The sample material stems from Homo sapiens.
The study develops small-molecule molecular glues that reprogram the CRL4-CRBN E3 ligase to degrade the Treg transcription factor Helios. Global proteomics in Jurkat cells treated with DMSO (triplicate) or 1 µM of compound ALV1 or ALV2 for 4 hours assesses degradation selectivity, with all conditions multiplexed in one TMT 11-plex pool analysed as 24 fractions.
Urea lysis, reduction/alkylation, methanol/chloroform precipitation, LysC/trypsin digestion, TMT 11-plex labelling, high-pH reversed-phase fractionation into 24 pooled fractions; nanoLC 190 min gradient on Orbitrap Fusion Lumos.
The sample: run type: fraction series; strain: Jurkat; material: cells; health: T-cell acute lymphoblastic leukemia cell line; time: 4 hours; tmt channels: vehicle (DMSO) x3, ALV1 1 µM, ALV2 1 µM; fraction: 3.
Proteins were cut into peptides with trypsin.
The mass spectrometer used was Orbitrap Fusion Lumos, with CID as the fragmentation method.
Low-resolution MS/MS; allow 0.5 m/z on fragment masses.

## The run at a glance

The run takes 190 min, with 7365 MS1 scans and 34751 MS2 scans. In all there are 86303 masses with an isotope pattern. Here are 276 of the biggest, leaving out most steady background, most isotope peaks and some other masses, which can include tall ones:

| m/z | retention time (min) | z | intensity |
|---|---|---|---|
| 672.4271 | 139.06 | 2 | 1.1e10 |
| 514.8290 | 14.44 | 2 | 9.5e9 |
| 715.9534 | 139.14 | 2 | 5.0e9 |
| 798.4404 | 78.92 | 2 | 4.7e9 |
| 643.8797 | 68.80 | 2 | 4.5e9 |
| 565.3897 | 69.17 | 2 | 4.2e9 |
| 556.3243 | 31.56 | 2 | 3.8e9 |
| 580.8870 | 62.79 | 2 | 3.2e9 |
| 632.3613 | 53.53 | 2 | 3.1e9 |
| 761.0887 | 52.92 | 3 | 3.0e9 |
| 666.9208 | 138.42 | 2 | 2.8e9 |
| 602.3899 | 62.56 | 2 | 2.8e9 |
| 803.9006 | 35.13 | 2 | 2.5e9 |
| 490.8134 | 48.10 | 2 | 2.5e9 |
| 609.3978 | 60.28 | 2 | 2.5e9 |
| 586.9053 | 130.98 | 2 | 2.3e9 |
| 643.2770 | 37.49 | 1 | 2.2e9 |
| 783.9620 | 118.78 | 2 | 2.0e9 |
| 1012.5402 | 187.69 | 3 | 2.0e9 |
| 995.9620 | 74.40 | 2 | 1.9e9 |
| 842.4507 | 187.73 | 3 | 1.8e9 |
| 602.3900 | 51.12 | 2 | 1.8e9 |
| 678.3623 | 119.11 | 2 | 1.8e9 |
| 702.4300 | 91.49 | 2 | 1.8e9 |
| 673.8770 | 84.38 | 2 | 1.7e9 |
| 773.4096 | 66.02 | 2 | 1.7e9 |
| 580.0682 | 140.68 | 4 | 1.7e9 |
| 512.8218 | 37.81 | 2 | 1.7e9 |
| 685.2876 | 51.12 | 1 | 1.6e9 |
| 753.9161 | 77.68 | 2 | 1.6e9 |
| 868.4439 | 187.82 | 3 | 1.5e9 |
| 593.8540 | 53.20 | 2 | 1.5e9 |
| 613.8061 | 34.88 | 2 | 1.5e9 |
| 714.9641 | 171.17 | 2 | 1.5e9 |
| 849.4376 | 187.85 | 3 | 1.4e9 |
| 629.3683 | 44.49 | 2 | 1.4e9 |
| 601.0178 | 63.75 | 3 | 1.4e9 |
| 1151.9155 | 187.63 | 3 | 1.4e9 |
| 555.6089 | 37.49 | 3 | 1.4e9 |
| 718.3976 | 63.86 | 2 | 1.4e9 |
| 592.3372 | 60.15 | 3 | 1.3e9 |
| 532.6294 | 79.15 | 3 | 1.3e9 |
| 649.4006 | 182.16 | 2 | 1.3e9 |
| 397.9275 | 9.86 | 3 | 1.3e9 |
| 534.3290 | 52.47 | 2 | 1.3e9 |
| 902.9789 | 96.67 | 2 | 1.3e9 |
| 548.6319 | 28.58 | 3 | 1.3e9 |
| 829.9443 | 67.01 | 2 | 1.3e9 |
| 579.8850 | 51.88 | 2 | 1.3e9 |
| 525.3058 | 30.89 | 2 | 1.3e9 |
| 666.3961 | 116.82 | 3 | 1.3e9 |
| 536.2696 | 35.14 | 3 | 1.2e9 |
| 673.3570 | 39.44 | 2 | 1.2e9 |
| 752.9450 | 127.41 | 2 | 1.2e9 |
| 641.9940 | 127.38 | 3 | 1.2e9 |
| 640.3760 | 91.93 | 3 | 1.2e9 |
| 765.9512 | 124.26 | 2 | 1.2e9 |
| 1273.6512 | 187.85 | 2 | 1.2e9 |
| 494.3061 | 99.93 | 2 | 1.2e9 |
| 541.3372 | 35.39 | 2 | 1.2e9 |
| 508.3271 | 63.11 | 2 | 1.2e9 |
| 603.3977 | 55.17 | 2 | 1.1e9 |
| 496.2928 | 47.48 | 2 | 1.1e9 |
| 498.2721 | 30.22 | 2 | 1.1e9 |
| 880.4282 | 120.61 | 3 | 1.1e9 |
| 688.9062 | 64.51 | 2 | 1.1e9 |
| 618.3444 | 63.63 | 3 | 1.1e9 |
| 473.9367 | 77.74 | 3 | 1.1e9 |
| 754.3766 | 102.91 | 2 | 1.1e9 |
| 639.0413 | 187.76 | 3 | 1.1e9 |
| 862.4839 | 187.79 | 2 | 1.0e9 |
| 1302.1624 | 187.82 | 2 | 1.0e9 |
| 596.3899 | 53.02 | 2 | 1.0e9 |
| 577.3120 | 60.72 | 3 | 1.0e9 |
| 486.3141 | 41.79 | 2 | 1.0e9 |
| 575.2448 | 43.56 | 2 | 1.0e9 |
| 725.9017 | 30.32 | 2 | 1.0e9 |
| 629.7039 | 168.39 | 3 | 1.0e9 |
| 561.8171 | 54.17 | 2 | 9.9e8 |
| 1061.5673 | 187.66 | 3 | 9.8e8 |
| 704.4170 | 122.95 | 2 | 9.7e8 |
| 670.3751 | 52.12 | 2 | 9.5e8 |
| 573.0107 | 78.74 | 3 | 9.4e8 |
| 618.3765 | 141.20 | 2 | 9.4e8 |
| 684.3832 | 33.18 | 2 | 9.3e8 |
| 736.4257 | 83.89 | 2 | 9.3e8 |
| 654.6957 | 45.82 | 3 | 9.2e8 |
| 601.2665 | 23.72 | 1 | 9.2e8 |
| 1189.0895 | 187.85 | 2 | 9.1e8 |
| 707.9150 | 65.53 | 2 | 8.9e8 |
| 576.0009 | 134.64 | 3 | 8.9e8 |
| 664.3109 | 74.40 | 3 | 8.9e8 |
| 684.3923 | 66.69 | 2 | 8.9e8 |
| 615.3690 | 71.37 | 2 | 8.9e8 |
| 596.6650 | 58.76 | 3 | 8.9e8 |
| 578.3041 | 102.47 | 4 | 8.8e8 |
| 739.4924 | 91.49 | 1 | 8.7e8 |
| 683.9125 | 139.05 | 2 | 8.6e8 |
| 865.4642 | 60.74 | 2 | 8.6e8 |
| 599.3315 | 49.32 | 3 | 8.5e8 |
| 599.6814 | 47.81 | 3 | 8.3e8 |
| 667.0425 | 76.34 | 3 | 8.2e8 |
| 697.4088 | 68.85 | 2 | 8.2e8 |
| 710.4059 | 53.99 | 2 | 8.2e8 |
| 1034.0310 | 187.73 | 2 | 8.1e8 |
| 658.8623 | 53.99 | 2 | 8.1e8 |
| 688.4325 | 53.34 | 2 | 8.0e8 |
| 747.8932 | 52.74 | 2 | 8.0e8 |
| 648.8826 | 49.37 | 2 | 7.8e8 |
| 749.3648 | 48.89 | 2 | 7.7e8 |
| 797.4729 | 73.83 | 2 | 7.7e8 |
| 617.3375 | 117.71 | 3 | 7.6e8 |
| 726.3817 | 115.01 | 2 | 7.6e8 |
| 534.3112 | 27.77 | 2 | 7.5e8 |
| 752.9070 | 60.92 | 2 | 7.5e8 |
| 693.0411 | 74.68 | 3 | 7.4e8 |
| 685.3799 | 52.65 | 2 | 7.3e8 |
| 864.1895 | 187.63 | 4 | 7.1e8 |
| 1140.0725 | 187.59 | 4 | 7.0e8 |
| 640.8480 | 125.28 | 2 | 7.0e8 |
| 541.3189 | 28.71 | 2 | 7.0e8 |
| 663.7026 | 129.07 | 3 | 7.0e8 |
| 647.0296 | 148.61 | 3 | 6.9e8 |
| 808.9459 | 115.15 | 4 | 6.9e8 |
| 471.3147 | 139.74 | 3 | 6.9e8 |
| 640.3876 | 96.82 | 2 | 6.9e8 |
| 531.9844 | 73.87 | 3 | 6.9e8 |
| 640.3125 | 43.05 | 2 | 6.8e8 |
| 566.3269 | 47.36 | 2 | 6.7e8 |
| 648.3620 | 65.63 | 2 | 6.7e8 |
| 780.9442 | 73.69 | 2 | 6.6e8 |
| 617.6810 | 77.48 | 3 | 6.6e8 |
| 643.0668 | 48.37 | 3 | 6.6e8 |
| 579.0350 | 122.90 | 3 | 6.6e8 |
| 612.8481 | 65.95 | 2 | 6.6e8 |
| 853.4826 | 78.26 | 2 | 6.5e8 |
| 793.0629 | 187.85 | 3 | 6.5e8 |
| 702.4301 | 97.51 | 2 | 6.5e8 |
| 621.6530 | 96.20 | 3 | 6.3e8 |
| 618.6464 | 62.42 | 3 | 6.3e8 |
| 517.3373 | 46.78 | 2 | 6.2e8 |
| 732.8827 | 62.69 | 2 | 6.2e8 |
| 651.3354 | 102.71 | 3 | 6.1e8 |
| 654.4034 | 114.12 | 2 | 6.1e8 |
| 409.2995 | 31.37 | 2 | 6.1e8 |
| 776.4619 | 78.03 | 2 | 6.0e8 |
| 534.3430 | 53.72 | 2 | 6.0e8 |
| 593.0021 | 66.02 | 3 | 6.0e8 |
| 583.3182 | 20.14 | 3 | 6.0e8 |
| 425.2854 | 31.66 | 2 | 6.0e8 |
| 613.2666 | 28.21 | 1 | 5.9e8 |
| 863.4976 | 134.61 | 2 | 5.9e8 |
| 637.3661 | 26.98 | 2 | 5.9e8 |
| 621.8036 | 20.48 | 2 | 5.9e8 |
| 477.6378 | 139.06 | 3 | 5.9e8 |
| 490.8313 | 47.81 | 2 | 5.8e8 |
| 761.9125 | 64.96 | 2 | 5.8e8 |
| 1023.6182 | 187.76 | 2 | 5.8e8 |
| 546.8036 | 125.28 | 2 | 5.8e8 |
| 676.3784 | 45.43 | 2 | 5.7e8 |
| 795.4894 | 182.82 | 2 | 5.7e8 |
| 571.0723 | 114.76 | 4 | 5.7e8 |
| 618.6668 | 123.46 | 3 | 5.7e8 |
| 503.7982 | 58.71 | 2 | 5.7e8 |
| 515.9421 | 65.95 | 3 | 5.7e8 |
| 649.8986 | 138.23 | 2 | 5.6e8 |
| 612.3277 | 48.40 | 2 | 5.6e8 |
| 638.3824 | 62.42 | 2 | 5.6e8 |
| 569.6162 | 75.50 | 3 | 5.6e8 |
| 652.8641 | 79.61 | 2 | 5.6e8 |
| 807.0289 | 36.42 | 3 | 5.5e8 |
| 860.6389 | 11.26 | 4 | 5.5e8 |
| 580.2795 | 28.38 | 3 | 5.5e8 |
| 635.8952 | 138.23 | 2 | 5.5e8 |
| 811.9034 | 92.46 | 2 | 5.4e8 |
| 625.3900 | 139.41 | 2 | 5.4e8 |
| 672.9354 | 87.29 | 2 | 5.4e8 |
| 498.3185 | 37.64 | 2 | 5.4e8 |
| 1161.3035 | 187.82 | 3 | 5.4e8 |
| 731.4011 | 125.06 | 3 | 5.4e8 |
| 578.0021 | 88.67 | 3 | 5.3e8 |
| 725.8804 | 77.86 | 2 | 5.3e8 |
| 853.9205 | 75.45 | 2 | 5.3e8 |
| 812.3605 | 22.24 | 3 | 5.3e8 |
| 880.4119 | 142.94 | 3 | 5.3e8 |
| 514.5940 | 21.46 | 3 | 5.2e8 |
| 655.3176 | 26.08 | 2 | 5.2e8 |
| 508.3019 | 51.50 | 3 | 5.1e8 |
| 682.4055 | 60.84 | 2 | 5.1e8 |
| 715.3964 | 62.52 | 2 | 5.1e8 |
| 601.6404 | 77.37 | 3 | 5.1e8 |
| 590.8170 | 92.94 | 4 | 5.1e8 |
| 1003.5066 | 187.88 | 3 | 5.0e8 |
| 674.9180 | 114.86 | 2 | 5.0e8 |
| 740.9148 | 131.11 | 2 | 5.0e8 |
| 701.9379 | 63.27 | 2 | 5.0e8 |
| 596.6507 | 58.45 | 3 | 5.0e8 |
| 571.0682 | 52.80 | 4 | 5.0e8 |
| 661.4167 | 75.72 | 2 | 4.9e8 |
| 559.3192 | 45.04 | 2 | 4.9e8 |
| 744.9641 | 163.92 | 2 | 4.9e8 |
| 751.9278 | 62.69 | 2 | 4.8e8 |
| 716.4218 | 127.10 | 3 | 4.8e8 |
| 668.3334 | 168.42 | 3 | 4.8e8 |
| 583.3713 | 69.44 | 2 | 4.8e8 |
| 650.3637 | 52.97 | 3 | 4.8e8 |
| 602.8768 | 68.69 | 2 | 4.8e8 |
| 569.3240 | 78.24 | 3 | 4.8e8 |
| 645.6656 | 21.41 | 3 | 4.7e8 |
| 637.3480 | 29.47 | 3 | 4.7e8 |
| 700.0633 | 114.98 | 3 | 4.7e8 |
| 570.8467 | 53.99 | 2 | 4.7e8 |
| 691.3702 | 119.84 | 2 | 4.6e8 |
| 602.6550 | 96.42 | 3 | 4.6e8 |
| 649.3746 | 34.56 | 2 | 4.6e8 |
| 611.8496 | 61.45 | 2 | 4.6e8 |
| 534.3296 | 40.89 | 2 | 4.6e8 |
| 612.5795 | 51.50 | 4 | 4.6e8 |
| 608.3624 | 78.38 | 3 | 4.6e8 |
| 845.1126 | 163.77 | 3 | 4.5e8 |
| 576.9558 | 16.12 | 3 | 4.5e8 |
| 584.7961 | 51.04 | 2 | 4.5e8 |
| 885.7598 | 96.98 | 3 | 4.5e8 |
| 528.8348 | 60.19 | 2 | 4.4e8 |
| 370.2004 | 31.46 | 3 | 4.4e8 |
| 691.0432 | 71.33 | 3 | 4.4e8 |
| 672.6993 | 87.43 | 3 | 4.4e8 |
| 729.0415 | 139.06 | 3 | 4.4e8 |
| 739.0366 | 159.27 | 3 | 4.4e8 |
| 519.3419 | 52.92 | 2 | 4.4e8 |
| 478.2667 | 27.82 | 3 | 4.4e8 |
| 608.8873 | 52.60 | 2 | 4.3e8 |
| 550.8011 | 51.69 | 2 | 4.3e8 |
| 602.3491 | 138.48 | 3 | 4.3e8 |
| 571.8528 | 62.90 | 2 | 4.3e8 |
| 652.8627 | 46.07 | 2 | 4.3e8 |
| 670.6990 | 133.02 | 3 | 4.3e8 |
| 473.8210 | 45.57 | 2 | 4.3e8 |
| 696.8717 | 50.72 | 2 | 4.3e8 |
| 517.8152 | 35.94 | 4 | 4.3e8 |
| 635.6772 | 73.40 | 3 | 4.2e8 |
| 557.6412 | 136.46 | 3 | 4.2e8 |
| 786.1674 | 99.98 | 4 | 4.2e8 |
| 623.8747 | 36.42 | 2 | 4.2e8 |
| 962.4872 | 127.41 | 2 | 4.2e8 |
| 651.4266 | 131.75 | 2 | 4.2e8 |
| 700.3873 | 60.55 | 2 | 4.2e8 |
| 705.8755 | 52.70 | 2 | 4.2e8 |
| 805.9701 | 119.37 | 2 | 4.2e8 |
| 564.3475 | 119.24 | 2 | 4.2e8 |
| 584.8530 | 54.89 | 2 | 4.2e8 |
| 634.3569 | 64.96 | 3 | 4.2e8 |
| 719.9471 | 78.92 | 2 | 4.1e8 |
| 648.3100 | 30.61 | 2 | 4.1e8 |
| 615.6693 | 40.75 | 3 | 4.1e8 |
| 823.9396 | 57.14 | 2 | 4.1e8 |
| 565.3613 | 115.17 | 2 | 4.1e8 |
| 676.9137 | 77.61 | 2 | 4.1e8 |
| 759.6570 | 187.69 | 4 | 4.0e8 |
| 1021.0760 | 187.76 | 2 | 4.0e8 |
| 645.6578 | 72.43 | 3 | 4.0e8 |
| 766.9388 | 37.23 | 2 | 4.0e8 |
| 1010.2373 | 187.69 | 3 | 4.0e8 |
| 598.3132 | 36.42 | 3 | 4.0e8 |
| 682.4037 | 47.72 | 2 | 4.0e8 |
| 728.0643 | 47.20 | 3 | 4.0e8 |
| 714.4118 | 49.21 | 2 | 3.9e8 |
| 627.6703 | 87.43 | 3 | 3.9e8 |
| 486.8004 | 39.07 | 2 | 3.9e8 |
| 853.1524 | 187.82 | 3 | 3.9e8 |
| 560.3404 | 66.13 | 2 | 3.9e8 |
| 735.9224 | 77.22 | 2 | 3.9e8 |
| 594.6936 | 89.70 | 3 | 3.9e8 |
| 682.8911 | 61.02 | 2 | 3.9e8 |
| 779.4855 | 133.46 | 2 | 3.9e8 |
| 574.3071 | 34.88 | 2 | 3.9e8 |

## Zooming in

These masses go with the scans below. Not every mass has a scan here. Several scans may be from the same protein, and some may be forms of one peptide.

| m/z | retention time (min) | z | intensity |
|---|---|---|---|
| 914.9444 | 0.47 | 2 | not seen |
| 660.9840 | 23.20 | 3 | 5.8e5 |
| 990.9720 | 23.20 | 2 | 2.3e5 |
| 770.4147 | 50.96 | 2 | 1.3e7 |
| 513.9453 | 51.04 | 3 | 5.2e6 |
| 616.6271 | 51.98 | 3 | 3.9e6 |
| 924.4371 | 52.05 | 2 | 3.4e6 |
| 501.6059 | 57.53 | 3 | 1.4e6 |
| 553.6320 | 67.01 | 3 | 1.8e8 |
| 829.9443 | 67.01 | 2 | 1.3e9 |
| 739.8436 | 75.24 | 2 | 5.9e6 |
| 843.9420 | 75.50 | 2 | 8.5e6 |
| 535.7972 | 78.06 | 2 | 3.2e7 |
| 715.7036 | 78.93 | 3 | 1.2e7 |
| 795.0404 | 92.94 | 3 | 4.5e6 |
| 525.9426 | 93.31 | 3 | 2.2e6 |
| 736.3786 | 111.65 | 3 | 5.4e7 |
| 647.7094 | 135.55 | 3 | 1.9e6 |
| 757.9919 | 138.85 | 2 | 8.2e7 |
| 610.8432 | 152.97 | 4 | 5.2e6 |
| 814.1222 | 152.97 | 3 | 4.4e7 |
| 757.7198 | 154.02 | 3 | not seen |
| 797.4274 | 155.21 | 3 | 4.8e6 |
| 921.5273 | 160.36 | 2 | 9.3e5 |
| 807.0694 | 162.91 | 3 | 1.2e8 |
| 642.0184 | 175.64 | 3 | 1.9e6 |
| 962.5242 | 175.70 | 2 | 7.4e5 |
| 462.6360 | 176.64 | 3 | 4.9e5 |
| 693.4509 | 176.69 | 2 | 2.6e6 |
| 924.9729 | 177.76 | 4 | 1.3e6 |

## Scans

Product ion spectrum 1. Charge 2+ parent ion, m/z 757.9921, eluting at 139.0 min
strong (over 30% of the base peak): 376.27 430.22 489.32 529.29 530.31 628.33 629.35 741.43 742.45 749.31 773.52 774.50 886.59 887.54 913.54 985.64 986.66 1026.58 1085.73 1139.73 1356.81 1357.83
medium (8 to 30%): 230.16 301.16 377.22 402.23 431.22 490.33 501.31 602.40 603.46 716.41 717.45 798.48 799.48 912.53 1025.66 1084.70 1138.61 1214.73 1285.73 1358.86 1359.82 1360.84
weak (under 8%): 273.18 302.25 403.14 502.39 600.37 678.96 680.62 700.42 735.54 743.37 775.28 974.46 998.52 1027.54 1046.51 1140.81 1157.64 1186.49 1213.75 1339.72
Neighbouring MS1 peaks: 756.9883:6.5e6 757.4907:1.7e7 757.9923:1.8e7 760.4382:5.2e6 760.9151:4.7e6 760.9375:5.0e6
Fragment ions:
mz,ion
376.27,y1
377.22,b1
489.32,y2
490.33,b2
716.41,b4
749.31,parent-H2O^2+
799.48,y4
912.53,y5
1025.66,y6
1026.58,b6
1027.54,b6 M+1
1138.61,y7
1139.73,b7
1140.81,b7 M+1
Top hit: (tmt)-FLLLFYLK(tmt) 0.90; else (tmt)-AEVVLGNIIK(tmt) as its M+1 isotope 0.05
Protein: Voltage-gated chloride channel TMC4 (TMC4, Q7Z404)

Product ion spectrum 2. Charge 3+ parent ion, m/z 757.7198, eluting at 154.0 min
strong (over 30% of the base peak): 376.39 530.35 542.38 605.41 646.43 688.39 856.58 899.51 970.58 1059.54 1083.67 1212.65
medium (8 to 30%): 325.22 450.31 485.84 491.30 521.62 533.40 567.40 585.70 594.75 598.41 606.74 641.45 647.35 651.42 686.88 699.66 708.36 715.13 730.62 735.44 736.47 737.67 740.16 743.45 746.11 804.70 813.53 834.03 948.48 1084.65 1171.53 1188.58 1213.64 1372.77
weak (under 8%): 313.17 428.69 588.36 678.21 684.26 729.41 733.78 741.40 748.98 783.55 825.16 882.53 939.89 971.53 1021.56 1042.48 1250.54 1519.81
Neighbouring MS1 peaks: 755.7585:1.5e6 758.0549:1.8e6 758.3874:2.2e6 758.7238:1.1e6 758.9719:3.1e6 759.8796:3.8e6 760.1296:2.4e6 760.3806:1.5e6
Fragment ions:
mz,ion
376.39,y1
450.31,y5^2+
485.84,b7^2+
491.30,y2
530.35,y6^2+
533.40,b3 or b8-H2O^2+
542.38,b8^2+
588.36,y3-NH3
594.75,y7^2+
605.41,y3
606.74,b9^2+
646.43,b4
647.35,b4 M+1
651.42,y8^2+
686.88,b10^2+
708.36,y9^2+
735.44,y4-NH3
743.45,b5
813.53,y11^2+
825.16,b12-H2O^2+
834.03,b12^2+
856.58,b6
899.51,y5
948.48,b14^2+
970.58,b7
971.53,b7 M+1
1042.48,y6-NH3
1059.54,y6
1083.67,b8
1084.65,b8 M+1
1171.53,y7-NH3
1188.58,y7
1212.65,b9
1213.64,b9 M+1
1372.77,b10
1519.81,b11
Top hit: (tmt)-STDLPLNIEC(cam)FM(ox)NDK(tmt) 0.99
Protein: Heat shock protein 105 kDa (HSPH1, Q92598)

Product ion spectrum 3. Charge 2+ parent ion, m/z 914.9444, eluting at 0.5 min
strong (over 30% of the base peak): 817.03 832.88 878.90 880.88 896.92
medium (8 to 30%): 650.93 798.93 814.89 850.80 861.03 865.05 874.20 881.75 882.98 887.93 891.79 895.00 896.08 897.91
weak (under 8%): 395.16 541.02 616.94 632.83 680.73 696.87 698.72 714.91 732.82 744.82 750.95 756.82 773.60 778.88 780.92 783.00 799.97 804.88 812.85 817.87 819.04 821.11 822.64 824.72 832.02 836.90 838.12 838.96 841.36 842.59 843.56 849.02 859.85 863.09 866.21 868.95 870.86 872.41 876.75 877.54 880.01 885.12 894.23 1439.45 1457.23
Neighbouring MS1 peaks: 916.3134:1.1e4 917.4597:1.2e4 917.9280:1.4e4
Fragment ions: no assignments
Top hit: no reliable match

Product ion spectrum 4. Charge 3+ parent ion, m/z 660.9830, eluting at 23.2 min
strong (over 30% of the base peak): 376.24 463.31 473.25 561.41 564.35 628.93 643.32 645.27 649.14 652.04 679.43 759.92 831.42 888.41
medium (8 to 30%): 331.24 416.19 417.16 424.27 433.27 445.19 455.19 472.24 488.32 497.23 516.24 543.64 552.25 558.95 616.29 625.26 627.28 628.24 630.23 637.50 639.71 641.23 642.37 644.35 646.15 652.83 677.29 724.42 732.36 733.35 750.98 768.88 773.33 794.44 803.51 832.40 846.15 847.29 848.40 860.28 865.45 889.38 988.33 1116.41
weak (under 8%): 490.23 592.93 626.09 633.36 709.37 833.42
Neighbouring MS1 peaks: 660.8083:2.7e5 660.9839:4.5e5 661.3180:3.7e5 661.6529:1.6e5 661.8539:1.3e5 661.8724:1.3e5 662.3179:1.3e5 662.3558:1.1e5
Fragment ions:
mz,ion
376.24,y1
433.27,y5^2+
445.19,b4
463.31,y2
497.23,y6^2+
516.24,b5
558.95,b10^2+
561.41,y7^2+
564.35,y3
625.26,y8^2+
627.28,b6-H2O
628.24,b6-H2O M+1
645.27,b6
646.15,b6 M+1
652.04,b11^2+
679.43,y4
709.37,b12^2+
732.36,b7
733.35,y10^2+
750.98,b13-H2O^2+
759.92,b13^2+
768.88,y11^2+
794.44,b14-H2O^2+
803.51,b14^2+
848.40,y5-NH3
860.28,b8
865.45,y5
988.33,b9
1116.41,b10
Top hit: VSEEAESQQQWDTSK(tmt) 0.99
Protein: Spectrin beta chain, non-erythrocytic 1 (SPTBN1, Q01082)

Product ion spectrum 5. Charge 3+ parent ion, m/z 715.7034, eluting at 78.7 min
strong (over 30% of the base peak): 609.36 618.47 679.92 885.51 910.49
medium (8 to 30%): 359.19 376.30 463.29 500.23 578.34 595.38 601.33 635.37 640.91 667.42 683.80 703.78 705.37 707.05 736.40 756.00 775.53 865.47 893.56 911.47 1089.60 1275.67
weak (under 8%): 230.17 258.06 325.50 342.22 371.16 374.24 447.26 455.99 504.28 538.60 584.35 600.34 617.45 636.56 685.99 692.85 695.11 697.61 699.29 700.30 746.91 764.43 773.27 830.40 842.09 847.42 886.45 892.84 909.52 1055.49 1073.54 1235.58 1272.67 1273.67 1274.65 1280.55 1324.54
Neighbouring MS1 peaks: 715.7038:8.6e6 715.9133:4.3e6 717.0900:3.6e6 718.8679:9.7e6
Fragment ions:
mz,ion
359.19,b1
376.30,y1
463.29,y2
504.28,b7^2+
578.34,y3
584.35,b8^2+
609.36,y9-H2O^2+
617.45,y4-H2O
618.47,y9^2+
635.37,y4
636.56,y4 M+1
640.91,b9^2+
705.37,b10^2+
736.40,y5
746.91,b11-H2O^2+
756.00,b11^2+
775.53,b12-H2O^2+
842.09,b13^2+
847.42,y6-H2O
865.47,y6
885.51,b14^2+
910.49,b6
911.47,b6 M+1
1235.58,y9
1280.55,b9
Top hit: (tmt)-EPPPPYPC(cam)IETGDSK(tmt) 0.99
Protein: Protein N-terminal glutamine amidohydrolase (NTAQ1, Q96HA8)

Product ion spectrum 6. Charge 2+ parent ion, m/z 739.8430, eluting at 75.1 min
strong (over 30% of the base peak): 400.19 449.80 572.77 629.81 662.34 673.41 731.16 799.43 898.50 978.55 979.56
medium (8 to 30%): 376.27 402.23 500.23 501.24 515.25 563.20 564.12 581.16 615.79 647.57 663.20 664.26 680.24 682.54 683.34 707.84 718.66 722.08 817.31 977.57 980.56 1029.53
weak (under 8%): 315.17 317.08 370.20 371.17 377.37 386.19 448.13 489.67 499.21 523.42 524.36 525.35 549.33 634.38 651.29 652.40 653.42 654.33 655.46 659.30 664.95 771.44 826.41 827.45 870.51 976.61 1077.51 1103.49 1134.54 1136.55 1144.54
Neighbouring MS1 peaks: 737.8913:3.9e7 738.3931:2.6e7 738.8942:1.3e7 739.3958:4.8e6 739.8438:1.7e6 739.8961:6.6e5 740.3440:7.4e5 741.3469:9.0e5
Fragment ions:
mz,ion
317.08,y3-H2O
400.19,b5^2+ or y7-H2O^2+
402.23,b2
449.80,b6^2+
515.25,b7^2+
549.33,b3
563.20,y5-H2O
564.12,y5-NH3
572.77,b8^2+
581.16,y5
629.81,b9^2+
634.38,a4
662.34,b4
673.41,b10^2+
680.24,y6
731.16,parent-H2O^2+
771.44,a5
799.43,b5
817.31,y7
870.51,a6
898.50,b6
1029.53,b7
1077.51,y9
1144.54,b8
Top hit: (tmt)-GDFIHVMDNSD 0.99
Protein: Growth factor receptor-bound protein 2 (GRB2, P62993)

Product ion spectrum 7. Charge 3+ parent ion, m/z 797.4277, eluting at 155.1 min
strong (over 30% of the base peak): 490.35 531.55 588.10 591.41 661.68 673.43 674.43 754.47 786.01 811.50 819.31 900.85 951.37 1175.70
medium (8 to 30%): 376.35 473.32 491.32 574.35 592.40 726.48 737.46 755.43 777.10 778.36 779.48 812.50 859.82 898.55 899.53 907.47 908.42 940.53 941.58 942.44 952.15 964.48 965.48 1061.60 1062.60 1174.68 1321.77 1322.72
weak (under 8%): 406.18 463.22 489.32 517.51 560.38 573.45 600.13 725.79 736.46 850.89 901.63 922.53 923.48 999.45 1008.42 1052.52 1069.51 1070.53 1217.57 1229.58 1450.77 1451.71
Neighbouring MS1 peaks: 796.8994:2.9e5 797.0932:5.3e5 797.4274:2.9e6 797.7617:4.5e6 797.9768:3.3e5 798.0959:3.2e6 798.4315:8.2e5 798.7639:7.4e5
Fragment ions:
mz,ion
376.35,y1
406.18,y5^2+
473.32,y2-NH3
490.35,y2
491.32,y2 M+1
531.55,b7^2+
560.38,b3
573.45,y3-H2O
574.35,y3-NH3
588.10,b8^2+
591.41,y3
592.40,y3 M+1
661.68,b9^2+
673.43,b4
674.43,b4 M+1
725.79,b10^2+
736.46,y4-H2O
737.46,y4-NH3
754.47,y4
755.43,y4 M+1
811.50,y5
812.50,y5 M+1
819.31,b12^2+
859.82,y12^2+
898.55,b6
899.53,b6 M+1
900.85,b13^2+
907.47,y13-NH3^2+ or y13-H2O^2+
922.53,y6-H2O
923.48,y6-NH3
940.53,y6
941.58,y6 M+1
951.37,b14^2+
1052.52,y7-NH3
1061.60,b7
1062.60,b7 M+1
1069.51,y7
1070.53,y7 M+1
1174.68,b8
1321.77,b9
1450.77,b10
Top hit: (tmt)-TTQIPQYLFEEGYTNK(tmt) 0.99
Protein: Pre-mRNA-splicing factor ATP-dependent RNA helicase DHX16 (DHX16, O60231)

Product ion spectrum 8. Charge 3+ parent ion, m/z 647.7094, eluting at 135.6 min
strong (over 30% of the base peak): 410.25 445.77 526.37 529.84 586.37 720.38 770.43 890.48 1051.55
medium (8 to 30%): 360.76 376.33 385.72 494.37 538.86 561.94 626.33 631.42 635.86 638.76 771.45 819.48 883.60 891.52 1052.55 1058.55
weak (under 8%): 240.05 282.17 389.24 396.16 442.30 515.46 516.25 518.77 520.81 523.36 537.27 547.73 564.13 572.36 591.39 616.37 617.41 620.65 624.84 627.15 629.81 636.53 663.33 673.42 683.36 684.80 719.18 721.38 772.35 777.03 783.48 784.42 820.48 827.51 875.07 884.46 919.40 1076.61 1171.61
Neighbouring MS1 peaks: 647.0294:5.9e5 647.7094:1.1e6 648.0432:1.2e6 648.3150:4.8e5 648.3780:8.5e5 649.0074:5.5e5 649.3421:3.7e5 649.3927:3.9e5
Fragment ions:
mz,ion
360.76,b6^2+
385.72,y7^2+
389.24,y3
410.25,b7^2+
442.30,y8^2+
445.77,b8^2+
494.37,b9^2+
516.25,b4
520.81,b10-H2O^2+
526.37,y10^2+
529.84,b10^2+
561.94,y11^2+
586.37,b11^2+
616.37,y5
626.33,b12-H2O^2+ or b12-NH3^2+
663.33,b5
673.42,y6
720.38,b6
721.38,b6 M+1
770.43,y7
771.45,y7 M+1
777.03,b15^2+
819.48,b7
820.48,b7 M+1
827.51,b16^2+
875.07,b17-H2O^2+
883.60,y8
884.46,y8 M+1
890.48,b8
891.52,b8 M+1
1051.55,y10
1052.55,y10 M+1
1058.55,b10
1171.61,b11
Top hit: (tmt)-SGAAFGVAPALPGQVTIR 0.99
Protein: RNA-binding protein MEX3A (MEX3A, A1L020)

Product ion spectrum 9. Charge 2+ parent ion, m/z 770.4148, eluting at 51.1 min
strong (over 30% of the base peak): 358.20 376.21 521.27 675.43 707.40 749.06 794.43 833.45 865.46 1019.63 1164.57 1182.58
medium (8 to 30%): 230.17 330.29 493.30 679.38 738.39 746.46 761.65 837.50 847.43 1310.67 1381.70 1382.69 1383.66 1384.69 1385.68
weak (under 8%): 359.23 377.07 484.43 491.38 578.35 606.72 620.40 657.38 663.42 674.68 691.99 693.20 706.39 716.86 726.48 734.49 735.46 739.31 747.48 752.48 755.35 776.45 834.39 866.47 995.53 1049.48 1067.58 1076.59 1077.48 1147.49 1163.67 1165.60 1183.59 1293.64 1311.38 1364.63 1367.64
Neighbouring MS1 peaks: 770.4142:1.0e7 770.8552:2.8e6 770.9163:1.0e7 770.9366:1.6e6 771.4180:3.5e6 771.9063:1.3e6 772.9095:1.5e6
Fragment ions:
mz,ion
330.29,a1
358.20,b1
376.21,y1
377.07,y1 M+1
491.38,y2
493.30,a2
521.27,b2
578.35,y3
657.38,y4-H2O
675.43,y4
679.38,a3
707.40,b3
746.46,y5
747.48,y5 M+1
761.65,parent-H2O^2+
776.45,b4-H2O
794.43,b4
833.45,y6
834.39,y6 M+1
837.50,a5
847.43,b5-H2O
865.46,b5
866.47,b5 M+1
1019.63,y7
1049.48,b7
1147.49,b8-NH3
1164.57,b8
1182.58,y8
1183.59,y8 M+1
Top hit: (tmt)-QYWSAPSDK(tmt) 0.99
Protein: DNA repair nuclease/redox regulator APEX1 (APEX1, P27695)

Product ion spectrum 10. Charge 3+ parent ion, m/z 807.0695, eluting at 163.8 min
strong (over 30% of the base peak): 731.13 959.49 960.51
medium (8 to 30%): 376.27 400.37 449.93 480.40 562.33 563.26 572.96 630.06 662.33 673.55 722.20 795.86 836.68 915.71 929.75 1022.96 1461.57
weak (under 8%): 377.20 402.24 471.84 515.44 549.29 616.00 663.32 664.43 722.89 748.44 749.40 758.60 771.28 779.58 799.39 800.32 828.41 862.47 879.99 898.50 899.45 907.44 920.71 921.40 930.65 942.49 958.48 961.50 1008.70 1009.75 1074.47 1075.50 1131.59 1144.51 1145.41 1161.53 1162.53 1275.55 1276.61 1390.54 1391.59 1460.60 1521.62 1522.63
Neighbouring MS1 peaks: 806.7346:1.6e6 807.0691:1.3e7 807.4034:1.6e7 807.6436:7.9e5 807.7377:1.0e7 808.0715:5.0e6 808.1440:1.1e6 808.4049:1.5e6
Compared with scan 6, the neutral mass is about 940.52 Da heavier. Recurring here: scan 6's b3, b4, b5, b6, b6^2+, b7^2+, b8^2+ and b9^2+. Moved by the same mass: scan 6's y5 to 1521.62 (y10 here).
Fragment ions:
mz,ion
376.27,y1
377.20,y1 M+1
400.37,b5^2+
402.24,b2
449.93,b6^2+
480.40,y5^2+
515.44,b7^2+
549.29,b3
562.33,y2
563.26,y2 M+1
572.96,b8^2+
630.06,b9^2+
662.33,b4
663.32,b4 M+1
673.55,b10^2+ or y14^3+
722.20,b11-H2O^2+ or b11-NH3^2+
731.13,b11^2+
748.44,y3
749.40,y3 M+1
779.58,b12^2+
799.39,b5
800.32,b5 M+1
836.68,b13^2+
862.47,y4
898.50,b6
899.45,b6 M+1
929.75,b14^2+
942.49,y5-NH3
959.49,y5
960.51,y5 M+1
1022.96,b15^2+
1074.47,y6
1161.53,y7
1275.55,y8
1390.54,y9
1460.60,b11
1521.62,y10
Top hit: (tmt)-GDFIHVMDNSDPNWWK(tmt) 0.99
Protein: Growth factor receptor-bound protein 2 (GRB2, P62993)

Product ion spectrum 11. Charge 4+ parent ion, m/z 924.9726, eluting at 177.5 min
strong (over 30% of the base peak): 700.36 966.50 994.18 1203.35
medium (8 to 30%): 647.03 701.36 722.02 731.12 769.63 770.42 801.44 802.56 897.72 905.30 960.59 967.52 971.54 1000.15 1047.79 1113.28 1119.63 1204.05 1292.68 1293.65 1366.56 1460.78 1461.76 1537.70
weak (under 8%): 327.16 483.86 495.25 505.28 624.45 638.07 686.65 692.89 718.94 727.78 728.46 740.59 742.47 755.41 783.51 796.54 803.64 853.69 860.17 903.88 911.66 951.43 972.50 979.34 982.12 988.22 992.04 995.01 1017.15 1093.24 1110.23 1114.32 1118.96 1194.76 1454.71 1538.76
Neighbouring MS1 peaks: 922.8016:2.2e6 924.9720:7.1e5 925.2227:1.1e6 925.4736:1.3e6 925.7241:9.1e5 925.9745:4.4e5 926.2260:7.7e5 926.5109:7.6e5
Fragment ions:
mz,ion
505.28,b3
647.03,b12^2+
700.36,y6
701.36,y6 M+1
731.12,b14^2+
801.44,y7
905.30,b18^2+
966.50,b8
967.52,b8 M+1
971.54,y9
972.50,y9 M+1
982.12,b20-H2O^2+
1047.79,b21-H2O^2+
1110.23,y22-H2O^2+
1113.28,b22-H2O^2+
1118.96,y22^2+
1203.35,y24^2+
1292.68,b12
1293.65,b12 M+1
1366.56,y28^2+
1454.71,y14
1460.78,b14
1461.76,b14 M+1
Top hit: (tmt)-GAM(ox)PPAPVPAGTPAPPGPATMMPDGTLGLTPPTTER 0.90
Protein: Non-POU domain-containing octamer-binding protein (NONO, Q15233)

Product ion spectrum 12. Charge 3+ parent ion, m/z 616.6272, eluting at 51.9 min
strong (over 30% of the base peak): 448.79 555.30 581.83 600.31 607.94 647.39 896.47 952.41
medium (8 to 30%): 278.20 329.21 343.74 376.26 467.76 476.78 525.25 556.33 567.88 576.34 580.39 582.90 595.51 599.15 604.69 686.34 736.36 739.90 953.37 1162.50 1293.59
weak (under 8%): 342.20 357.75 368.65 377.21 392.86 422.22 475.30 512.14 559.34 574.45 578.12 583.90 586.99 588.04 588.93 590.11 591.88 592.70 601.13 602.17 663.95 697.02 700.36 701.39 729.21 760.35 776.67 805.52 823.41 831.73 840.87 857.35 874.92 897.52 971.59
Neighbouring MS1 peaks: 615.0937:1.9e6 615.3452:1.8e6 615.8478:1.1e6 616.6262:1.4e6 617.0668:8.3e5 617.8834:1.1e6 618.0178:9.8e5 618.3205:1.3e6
Fragment ions:
mz,ion
278.20,y5^2+
329.21,y3
343.74,y6^2+
448.79,y8^2+
476.78,b6^2+
525.25,b7^2+
555.30,y5
556.33,y5 M+1
576.34,b3
581.83,b8^2+
647.39,b9^2+
686.34,y6
736.36,b4
760.35,b11^2+
823.41,b5
896.47,y8
897.52,y8 M+1
952.41,b6
953.37,b6 M+1
1162.50,b8
1293.59,b9
Top hit: (tmt)-C(cam)SVC(cam)SEPIMPEPGR 0.99
Protein: Zyxin (ZYX, Q15942)

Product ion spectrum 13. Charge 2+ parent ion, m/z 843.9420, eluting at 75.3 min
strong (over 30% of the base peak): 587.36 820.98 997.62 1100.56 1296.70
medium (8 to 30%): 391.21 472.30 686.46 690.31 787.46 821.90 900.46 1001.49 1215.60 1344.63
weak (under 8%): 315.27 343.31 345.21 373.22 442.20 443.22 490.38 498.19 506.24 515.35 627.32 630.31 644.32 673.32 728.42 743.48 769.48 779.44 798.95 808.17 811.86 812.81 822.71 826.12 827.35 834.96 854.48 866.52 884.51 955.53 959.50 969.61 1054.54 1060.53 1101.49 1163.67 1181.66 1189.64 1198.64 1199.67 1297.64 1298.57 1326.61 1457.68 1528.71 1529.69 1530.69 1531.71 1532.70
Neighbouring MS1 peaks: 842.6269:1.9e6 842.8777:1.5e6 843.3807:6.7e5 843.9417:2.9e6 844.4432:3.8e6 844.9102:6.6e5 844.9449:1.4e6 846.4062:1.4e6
Fragment ions:
mz,ion
315.27,a1
343.31,b1
373.22,y3-H2O
391.21,y3
472.30,b2
506.24,y4
587.36,b3
673.32,y6-NH3
686.46,b4
690.31,y6
769.48,b5-H2O
787.46,b5
834.96,parent-H2O^2+
866.52,b6-H2O
884.51,b6
900.46,y8
969.61,a7
997.62,b7
1001.49,y9
1100.56,y10
1101.49,y10 M+1
1163.67,b9-H2O
1181.66,b9
1198.64,y11-NH3
1215.60,y11
1296.70,b10
1297.64,b10 M+1
1326.61,y12-H2O
1344.63,y12
Top hit: (tmt)-IEDVTPIPSDS(fo)TR 0.60; else (tmt)-IEDVTPIPSDST(fo)R 0.30
Protein: Small ribosomal subunit protein uS11 (RPS14, P62263)

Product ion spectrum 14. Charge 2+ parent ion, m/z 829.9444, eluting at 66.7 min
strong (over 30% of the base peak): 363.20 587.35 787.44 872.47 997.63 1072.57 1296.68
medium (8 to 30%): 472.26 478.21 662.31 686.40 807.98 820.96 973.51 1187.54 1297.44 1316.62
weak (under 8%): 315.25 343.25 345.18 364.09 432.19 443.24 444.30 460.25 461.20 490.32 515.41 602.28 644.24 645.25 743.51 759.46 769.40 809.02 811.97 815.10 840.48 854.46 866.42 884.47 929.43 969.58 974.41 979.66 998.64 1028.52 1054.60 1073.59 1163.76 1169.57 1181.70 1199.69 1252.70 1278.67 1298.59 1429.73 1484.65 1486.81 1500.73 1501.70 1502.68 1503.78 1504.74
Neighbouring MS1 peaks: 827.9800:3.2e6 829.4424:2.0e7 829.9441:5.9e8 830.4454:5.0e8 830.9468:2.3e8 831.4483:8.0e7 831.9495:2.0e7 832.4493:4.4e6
Fragment ions:
mz,ion
315.25,a1
343.25,b1
345.18,y3-H2O
363.20,y3
364.09,y3 M+1
444.30,a2
460.25,y4-H2O
472.26,b2
478.21,y4
587.35,b3
644.24,y6-H2O
645.25,y6-NH3
662.31,y6
686.40,b4
769.40,b5-H2O
787.44,b5
820.96,parent-H2O^2+
854.46,y8-H2O
866.42,b6-H2O
872.47,y8
884.47,b6
969.58,a7
973.51,y9
974.41,y9 M+1
979.66,b7-H2O
997.63,b7
998.64,b7 M+1
1054.60,y10-H2O
1072.57,y10
1073.59,y10 M+1
1169.57,y11-H2O
1181.70,b9
1187.54,y11
1278.67,b10-H2O
1296.68,b10
1316.62,y12
1484.65,b12
Top hit: (tmt)-IEDVTPIPSDSTR 0.99
Protein: Small ribosomal subunit protein uS11 (RPS14, P62263)

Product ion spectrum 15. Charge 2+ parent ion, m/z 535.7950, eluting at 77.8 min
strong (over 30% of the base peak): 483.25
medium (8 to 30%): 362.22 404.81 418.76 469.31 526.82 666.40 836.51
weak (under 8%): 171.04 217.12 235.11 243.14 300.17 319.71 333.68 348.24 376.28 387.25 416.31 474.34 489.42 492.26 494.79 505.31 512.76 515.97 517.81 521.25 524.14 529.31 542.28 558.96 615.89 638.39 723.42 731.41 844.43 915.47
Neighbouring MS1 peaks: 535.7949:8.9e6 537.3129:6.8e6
Fragment ions:
mz,ion
217.12,y2-H2O
235.11,y2
348.24,y3
362.22,b4^2+
387.25,y4-H2O
418.76,b5^2+
483.25,b6^2+
526.82,parent-H2O^2+
529.31,b2
638.39,a3
666.40,b3
723.42,b4
836.51,b5
Top hit: (tmt)-WLHGLES 0.99
Protein: Spectrin beta chain, non-erythrocytic 1 (SPTBN1, Q01082)

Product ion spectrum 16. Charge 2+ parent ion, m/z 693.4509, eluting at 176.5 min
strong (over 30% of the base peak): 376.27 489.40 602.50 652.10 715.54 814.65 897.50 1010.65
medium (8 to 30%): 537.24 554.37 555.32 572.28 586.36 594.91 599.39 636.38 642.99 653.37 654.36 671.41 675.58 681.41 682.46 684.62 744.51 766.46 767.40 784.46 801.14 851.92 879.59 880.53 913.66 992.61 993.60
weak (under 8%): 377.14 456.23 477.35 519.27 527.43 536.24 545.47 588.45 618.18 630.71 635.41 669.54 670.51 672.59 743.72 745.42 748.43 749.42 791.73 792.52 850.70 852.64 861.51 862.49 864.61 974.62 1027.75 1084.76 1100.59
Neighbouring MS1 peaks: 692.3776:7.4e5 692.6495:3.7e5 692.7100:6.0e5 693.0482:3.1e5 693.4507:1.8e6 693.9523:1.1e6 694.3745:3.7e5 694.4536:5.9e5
Fragment ions:
mz,ion
376.27,y1
377.14,y1 M+1
456.23,b5-NH3
489.40,y2
554.37,b6-H2O
555.32,b6-NH3
572.28,b6
599.39,y9^2+
602.50,y3
642.99,y10^2+
653.37,b7-H2O
654.36,b7-NH3
671.41,b7
672.59,b7 M+1
684.62,parent-H2O^2+
715.54,y4
766.46,b8-H2O
767.40,b8-NH3
784.46,b8
814.65,y5
879.59,b9-H2O
897.50,b9
913.66,y6
992.61,b10-H2O
1010.65,b10
1027.75,y7
1084.76,y8
Top hit: TSLGNVVLLLK(tmt) 0.99
Protein: Pre-mRNA-splicing factor ATP-dependent RNA helicase DHX16 (DHX16, O60231)

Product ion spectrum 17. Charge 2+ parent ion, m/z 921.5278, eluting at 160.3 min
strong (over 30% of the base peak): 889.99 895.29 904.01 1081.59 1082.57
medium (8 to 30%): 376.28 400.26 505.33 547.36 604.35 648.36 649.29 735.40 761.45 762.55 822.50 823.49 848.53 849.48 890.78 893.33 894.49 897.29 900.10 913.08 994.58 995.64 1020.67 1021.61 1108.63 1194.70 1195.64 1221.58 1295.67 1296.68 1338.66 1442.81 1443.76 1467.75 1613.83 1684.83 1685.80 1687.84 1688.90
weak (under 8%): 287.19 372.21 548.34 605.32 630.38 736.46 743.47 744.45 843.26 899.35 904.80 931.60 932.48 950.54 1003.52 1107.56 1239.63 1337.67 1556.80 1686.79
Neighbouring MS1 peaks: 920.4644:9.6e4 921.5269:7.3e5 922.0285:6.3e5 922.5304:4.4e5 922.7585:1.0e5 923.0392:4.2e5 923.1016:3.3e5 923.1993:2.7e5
Fragment ions:
mz,ion
287.19,b1
372.21,a2
376.28,y1
400.26,b2
505.33,y2
547.36,b3
604.35,y3
605.32,y3 M+1
630.38,b4-H2O
648.36,b4
735.40,y4
743.47,b5-H2O
761.45,b5
822.50,y5
848.53,b6
893.33,y6
931.60,b7-H2O
932.48,b7-NH3
994.58,y7
1003.52,b8-NH3
1020.67,b8
1081.59,y8
1107.56,b9
1194.70,y9
1295.67,y10
1337.67,b11
1442.81,y11
Top hit: (tmt)-GIFTISTASMVEK(tmt) 0.99
Protein: Heat shock protein 105 kDa (HSPH1, Q92598)

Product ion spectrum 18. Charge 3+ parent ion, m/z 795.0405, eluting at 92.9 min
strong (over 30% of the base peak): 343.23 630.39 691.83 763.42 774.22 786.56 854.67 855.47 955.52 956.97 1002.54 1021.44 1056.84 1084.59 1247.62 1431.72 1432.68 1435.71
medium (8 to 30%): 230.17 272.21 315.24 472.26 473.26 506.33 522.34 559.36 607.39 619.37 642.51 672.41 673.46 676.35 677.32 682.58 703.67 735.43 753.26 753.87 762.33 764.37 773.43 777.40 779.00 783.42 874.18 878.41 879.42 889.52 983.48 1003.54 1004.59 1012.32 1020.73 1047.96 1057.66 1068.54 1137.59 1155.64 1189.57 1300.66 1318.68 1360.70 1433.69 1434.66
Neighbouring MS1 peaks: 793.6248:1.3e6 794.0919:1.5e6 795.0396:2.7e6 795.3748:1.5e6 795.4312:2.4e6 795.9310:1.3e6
Fragment ions:
mz,ion
272.21,y2
343.23,y3
472.26,y4 or b2
559.36,b3
619.37,y5
672.41,b4
676.35,y6
703.67,b11^2+
763.42,y7
764.37,y7 M+1
878.41,y8
889.52,b6
1002.54,b7
1003.54,b7 M+1
1020.73,b17^2+
Top hit: (tmt)-QNSLGC(cam)IGEC(cam)GVDSGFEAPR as its M+1 isotope 0.98
Protein: RNA-binding protein MEX3A (MEX3A, A1L020)

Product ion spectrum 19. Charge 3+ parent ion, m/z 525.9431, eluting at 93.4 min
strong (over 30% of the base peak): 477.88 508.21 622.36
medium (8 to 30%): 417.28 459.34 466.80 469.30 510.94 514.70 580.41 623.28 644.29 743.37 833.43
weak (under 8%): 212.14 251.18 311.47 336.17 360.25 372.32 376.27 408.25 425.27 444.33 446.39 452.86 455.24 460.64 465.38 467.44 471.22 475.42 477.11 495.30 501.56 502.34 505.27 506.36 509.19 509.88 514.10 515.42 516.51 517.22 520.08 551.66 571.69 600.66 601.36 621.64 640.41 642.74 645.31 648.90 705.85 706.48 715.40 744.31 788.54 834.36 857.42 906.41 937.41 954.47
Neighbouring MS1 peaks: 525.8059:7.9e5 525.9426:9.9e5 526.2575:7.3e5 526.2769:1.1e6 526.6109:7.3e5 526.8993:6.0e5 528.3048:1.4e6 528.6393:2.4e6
Fragment ions:
mz,ion
372.32,y6^2+
417.28,y3 or b6^2+
459.34,b3
466.80,b7^2+
477.88,y8^2+
514.70,b8-H2O^2+
580.41,b9^2+
622.36,b4
644.29,y5
645.31,y5 M+1
648.90,b10^2+
705.85,b11^2+
743.37,y6
744.31,y6 M+1
833.43,b6
834.36,b6 M+1
857.42,y7
954.47,y8
Top hit: (tmt)-TAGYPNVNIHNF 0.99
Protein: Spectrin beta chain, non-erythrocytic 1 (SPTBN1, Q01082)

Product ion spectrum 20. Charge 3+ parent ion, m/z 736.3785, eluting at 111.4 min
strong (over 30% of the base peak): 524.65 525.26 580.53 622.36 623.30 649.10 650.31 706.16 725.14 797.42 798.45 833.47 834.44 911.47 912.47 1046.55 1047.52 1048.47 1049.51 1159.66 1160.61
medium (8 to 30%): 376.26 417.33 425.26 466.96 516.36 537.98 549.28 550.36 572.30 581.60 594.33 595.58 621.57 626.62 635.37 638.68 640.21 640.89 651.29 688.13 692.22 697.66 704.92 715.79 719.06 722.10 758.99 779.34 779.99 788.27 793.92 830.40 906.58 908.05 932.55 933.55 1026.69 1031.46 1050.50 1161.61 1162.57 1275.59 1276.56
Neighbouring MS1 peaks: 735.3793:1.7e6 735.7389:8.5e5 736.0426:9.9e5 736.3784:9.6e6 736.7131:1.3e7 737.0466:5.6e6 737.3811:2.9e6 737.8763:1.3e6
Against scan 19, this peptide measures about 631.31 Da heavier. Recurring here: that scan's b4, b6, b9^2+, b10^2+ and b11^2+. Shifted by that mass, divided by the ion's charge: that scan's y5 to 1275.59 (y10 here), y6^2+ to 688.13 (y11^2+ here).
Fragment ions:
mz,ion
524.65,y8^2+
549.28,y4
580.53,b9^2+
594.33,a4
622.36,b4
623.30,b4 M+1
626.62,y16^3+
638.68,y10^2+
649.10,b10^2+
650.31,y5
651.29,y5 M+1
688.13,y11^2+
706.16,b11^2+
779.34,b12^2+ or y6-H2O
797.42,y6
830.40,b13^2+
833.47,b6
911.47,y7
932.55,b7
1031.46,y8-NH3
1046.55,b8
1048.47,y8
1159.66,b9
1275.59,y10
Top hit: (tmt)-TAGYPNVNIHNFTTSWR 0.99
Protein: Spectrin beta chain, non-erythrocytic 1 (SPTBN1, Q01082)

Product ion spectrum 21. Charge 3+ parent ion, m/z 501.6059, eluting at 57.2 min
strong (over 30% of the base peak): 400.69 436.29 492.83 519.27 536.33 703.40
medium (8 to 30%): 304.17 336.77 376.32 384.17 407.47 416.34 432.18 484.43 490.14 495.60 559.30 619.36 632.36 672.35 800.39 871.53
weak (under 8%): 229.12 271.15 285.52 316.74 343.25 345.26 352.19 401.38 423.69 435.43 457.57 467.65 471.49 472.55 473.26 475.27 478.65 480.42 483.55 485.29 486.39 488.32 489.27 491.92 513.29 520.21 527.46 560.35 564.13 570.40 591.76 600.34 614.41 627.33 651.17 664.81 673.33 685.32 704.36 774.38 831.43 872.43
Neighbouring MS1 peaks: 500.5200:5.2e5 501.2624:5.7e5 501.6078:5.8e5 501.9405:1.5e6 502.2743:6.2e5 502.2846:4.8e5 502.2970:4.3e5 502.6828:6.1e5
Fragment ions:
mz,ion
304.17,y2
316.74,y5^2+
336.77,b4^2+
352.19,y6^2+
400.69,b5^2+
407.47,y7-H2O^2+
416.34,y7^2+
432.18,y3
436.29,b6^2+
488.32,b2
492.83,b7^2+
495.60,parent-H2O^3+
519.27,y4
520.21,y4 M+1
536.33,b8^2+
559.30,b3
560.35,b3 M+1
600.34,b9^2+
632.36,y5
672.35,b4
673.33,b4 M+1
703.40,y6
704.36,y6 M+1
800.39,b5
831.43,y7
871.53,b6
872.43,b6 M+1
Top hit: (tmt)-EEALQALSQER 0.99
Protein: Pleckstrin homology-like domain family B member 3 (PHLDB3, Q6NSJ2)

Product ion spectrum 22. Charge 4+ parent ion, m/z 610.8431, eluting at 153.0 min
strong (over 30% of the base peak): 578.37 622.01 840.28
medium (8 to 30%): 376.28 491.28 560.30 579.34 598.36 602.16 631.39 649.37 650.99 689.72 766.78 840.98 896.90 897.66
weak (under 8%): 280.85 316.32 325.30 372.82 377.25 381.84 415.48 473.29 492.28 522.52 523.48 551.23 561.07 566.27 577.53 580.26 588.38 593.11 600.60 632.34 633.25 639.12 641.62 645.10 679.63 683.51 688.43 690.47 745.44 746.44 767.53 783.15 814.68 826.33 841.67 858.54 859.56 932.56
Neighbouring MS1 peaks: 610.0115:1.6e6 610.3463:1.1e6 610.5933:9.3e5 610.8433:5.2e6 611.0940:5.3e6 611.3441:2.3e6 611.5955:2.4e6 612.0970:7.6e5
Fragment ions:
mz,ion
325.30,y4^2+
376.28,y1
377.25,y1 M+1
381.84,y5^2+
491.28,y2
492.28,y2 M+1
578.37,y3
579.34,y3 M+1
598.36,b4-H2O
631.39,y4-H2O
649.37,y4
689.72,b11^2+
766.78,b13^2+
840.28,b14^2+
858.54,b6
859.56,b6 M+1
896.90,b15^2+
Top hit: (tmt)-TITAEIPGHLDPGFLASDK(tmt) 0.99
Protein: Isoform 2 of Protein ARK2N (ARK2N, Q96B23-2)

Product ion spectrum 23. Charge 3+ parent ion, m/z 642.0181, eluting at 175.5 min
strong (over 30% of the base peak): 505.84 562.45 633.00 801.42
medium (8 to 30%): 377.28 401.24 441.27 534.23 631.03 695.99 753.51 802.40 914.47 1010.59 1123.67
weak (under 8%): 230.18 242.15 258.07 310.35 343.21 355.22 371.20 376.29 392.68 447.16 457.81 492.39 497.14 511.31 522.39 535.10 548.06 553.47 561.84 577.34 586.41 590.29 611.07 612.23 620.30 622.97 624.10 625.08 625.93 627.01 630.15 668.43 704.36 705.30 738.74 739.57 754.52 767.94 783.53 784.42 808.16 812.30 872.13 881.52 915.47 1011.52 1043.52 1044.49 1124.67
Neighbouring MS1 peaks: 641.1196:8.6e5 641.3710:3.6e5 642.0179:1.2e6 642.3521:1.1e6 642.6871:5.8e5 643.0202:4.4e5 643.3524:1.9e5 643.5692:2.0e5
Fragment ions:
mz,ion
343.21,b1
377.28,b5^2+
401.24,y7^2+
441.27,b6^2+
447.16,y3
457.81,y8^2+
505.84,b7^2+
511.31,b3
522.39,y9^2+
534.23,y4
535.10,y4 M+1
553.47,b8-H2O^2+
562.45,b8^2+
577.34,y10-H2O^2+
586.41,y10^2+
611.07,b9^2+
695.99,b11^2+
704.36,y6
705.30,y6 M+1
739.57,b12^2+
753.51,b5
754.52,b5 M+1
801.42,y7
802.40,y7 M+1
808.16,b13^2+
872.13,b14^2+
881.52,b6
914.47,y8
915.47,y8 M+1
1010.59,b7
1011.52,b7 M+1
1043.52,y9
1044.49,y9 M+1
1123.67,b8
1124.67,b8 M+1
Top hit: (tmt)-LPAELQELPGLSHQY 0.99
Protein: DNA repair nuclease/redox regulator APEX1 (APEX1, P27695)

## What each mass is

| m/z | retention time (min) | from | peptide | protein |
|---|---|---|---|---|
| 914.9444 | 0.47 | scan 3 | unassigned | - |
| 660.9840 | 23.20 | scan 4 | VSEEAESQQQWDTSK(tmt) | SPTBN1 |
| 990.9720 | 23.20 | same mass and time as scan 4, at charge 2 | VSEEAESQQQWDTSK(tmt) | SPTBN1 |
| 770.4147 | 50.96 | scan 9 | (tmt)-QYWSAPSDK(tmt) | APEX1 |
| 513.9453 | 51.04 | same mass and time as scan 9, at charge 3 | (tmt)-QYWSAPSDK(tmt) | APEX1 |
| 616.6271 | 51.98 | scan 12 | (tmt)-C(cam)SVC(cam)SEPIMPEPGR | ZYX |
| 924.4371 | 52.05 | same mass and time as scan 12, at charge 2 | (tmt)-C(cam)SVC(cam)SEPIMPEPGR | ZYX |
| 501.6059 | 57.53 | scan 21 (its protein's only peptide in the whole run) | (tmt)-EEALQALSQER | PHLDB3 (rests on one peptide) |
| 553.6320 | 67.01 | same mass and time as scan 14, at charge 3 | (tmt)-IEDVTPIPSDSTR | RPS14 |
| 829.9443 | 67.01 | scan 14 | (tmt)-IEDVTPIPSDSTR | RPS14 |
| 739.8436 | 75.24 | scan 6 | (tmt)-GDFIHVMDNSD | GRB2 |
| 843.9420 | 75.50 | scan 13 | (tmt)-IEDVTPIPSDS(fo)TR (site uncertain) | RPS14 |
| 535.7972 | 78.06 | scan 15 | (tmt)-WLHGLES | SPTBN1 |
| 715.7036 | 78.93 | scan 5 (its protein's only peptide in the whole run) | (tmt)-EPPPPYPC(cam)IETGDSK(tmt) | NTAQ1 (rests on one peptide) |
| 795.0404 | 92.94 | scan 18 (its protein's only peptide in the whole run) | (tmt)-QNSLGC(cam)IGEC(cam)GVDSGFEAPR as its M+1 isotope | MEX3A (rests on one peptide) |
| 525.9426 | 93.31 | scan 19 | (tmt)-TAGYPNVNIHNF | SPTBN1 |
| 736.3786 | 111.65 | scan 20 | (tmt)-TAGYPNVNIHNFTTSWR | SPTBN1 |
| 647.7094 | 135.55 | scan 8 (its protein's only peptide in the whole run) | (tmt)-SGAAFGVAPALPGQVTIR | MEX3A (rests on one peptide) |
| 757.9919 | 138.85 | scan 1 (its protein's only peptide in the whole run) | (tmt)-FLLLFYLK(tmt) | TMC4 (rests on one peptide) |
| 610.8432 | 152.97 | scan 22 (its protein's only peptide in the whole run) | (tmt)-TITAEIPGHLDPGFLASDK(tmt) | ARK2N (rests on one peptide) |
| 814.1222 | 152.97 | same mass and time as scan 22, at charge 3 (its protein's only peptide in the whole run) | (tmt)-TITAEIPGHLDPGFLASDK(tmt) | ARK2N (rests on one peptide) |
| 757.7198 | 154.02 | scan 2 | (tmt)-STDLPLNIEC(cam)FM(ox)NDK(tmt) | HSPH1 |
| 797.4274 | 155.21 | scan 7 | (tmt)-TTQIPQYLFEEGYTNK(tmt) | DHX16 |
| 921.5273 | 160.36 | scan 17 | (tmt)-GIFTISTASMVEK(tmt) | HSPH1 |
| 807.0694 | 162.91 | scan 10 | (tmt)-GDFIHVMDNSDPNWWK(tmt) | GRB2 |
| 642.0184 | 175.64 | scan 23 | (tmt)-LPAELQELPGLSHQY | APEX1 |
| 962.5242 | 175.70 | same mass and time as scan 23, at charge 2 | (tmt)-LPAELQELPGLSHQY | APEX1 |
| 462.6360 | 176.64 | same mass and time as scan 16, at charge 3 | TSLGNVVLLLK(tmt) | DHX16 |
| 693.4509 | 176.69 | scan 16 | TSLGNVVLLLK(tmt) | DHX16 |
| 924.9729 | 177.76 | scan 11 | (tmt)-GAM(ox)PPAPVPAGTPAPPGPATMMPDGTLGLTPPTTER | NONO |

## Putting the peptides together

- Scans 2 and 17: 2 peptides of Heat shock protein 105 kDa (HSPH1, Q92598). These scans cover residues 281-295 and 488-500 of its 858 residues.
- Scans 4, 15, 19 and 20: 4 peptides of Spectrin beta chain, non-erythrocytic 1 (SPTBN1, Q01082). These scans cover residues 187-203, 1395-1401 and 2109-2123 of its 2364 residues.
- Scans 6 and 10: 2 peptides of Growth factor receptor-bound protein 2 (GRB2, P62993). These scans cover residues 180-195 of its 217 residues.
- Scans 7 and 16: 2 peptides of Pre-mRNA-splicing factor ATP-dependent RNA helicase DHX16 (DHX16, O60231). These scans cover residues 429-444 and 758-768 of its 1041 residues.
- Scans 8 and 18: 2 peptides of RNA-binding protein MEX3A (MEX3A, A1L020). These scans cover residues 210-227 and 336-355 of its 520 residues.
- Scans 9 and 23: 2 peptides of DNA repair nuclease/redox regulator APEX1 (APEX1, P27695). These scans cover residues 104-125 of its 318 residues.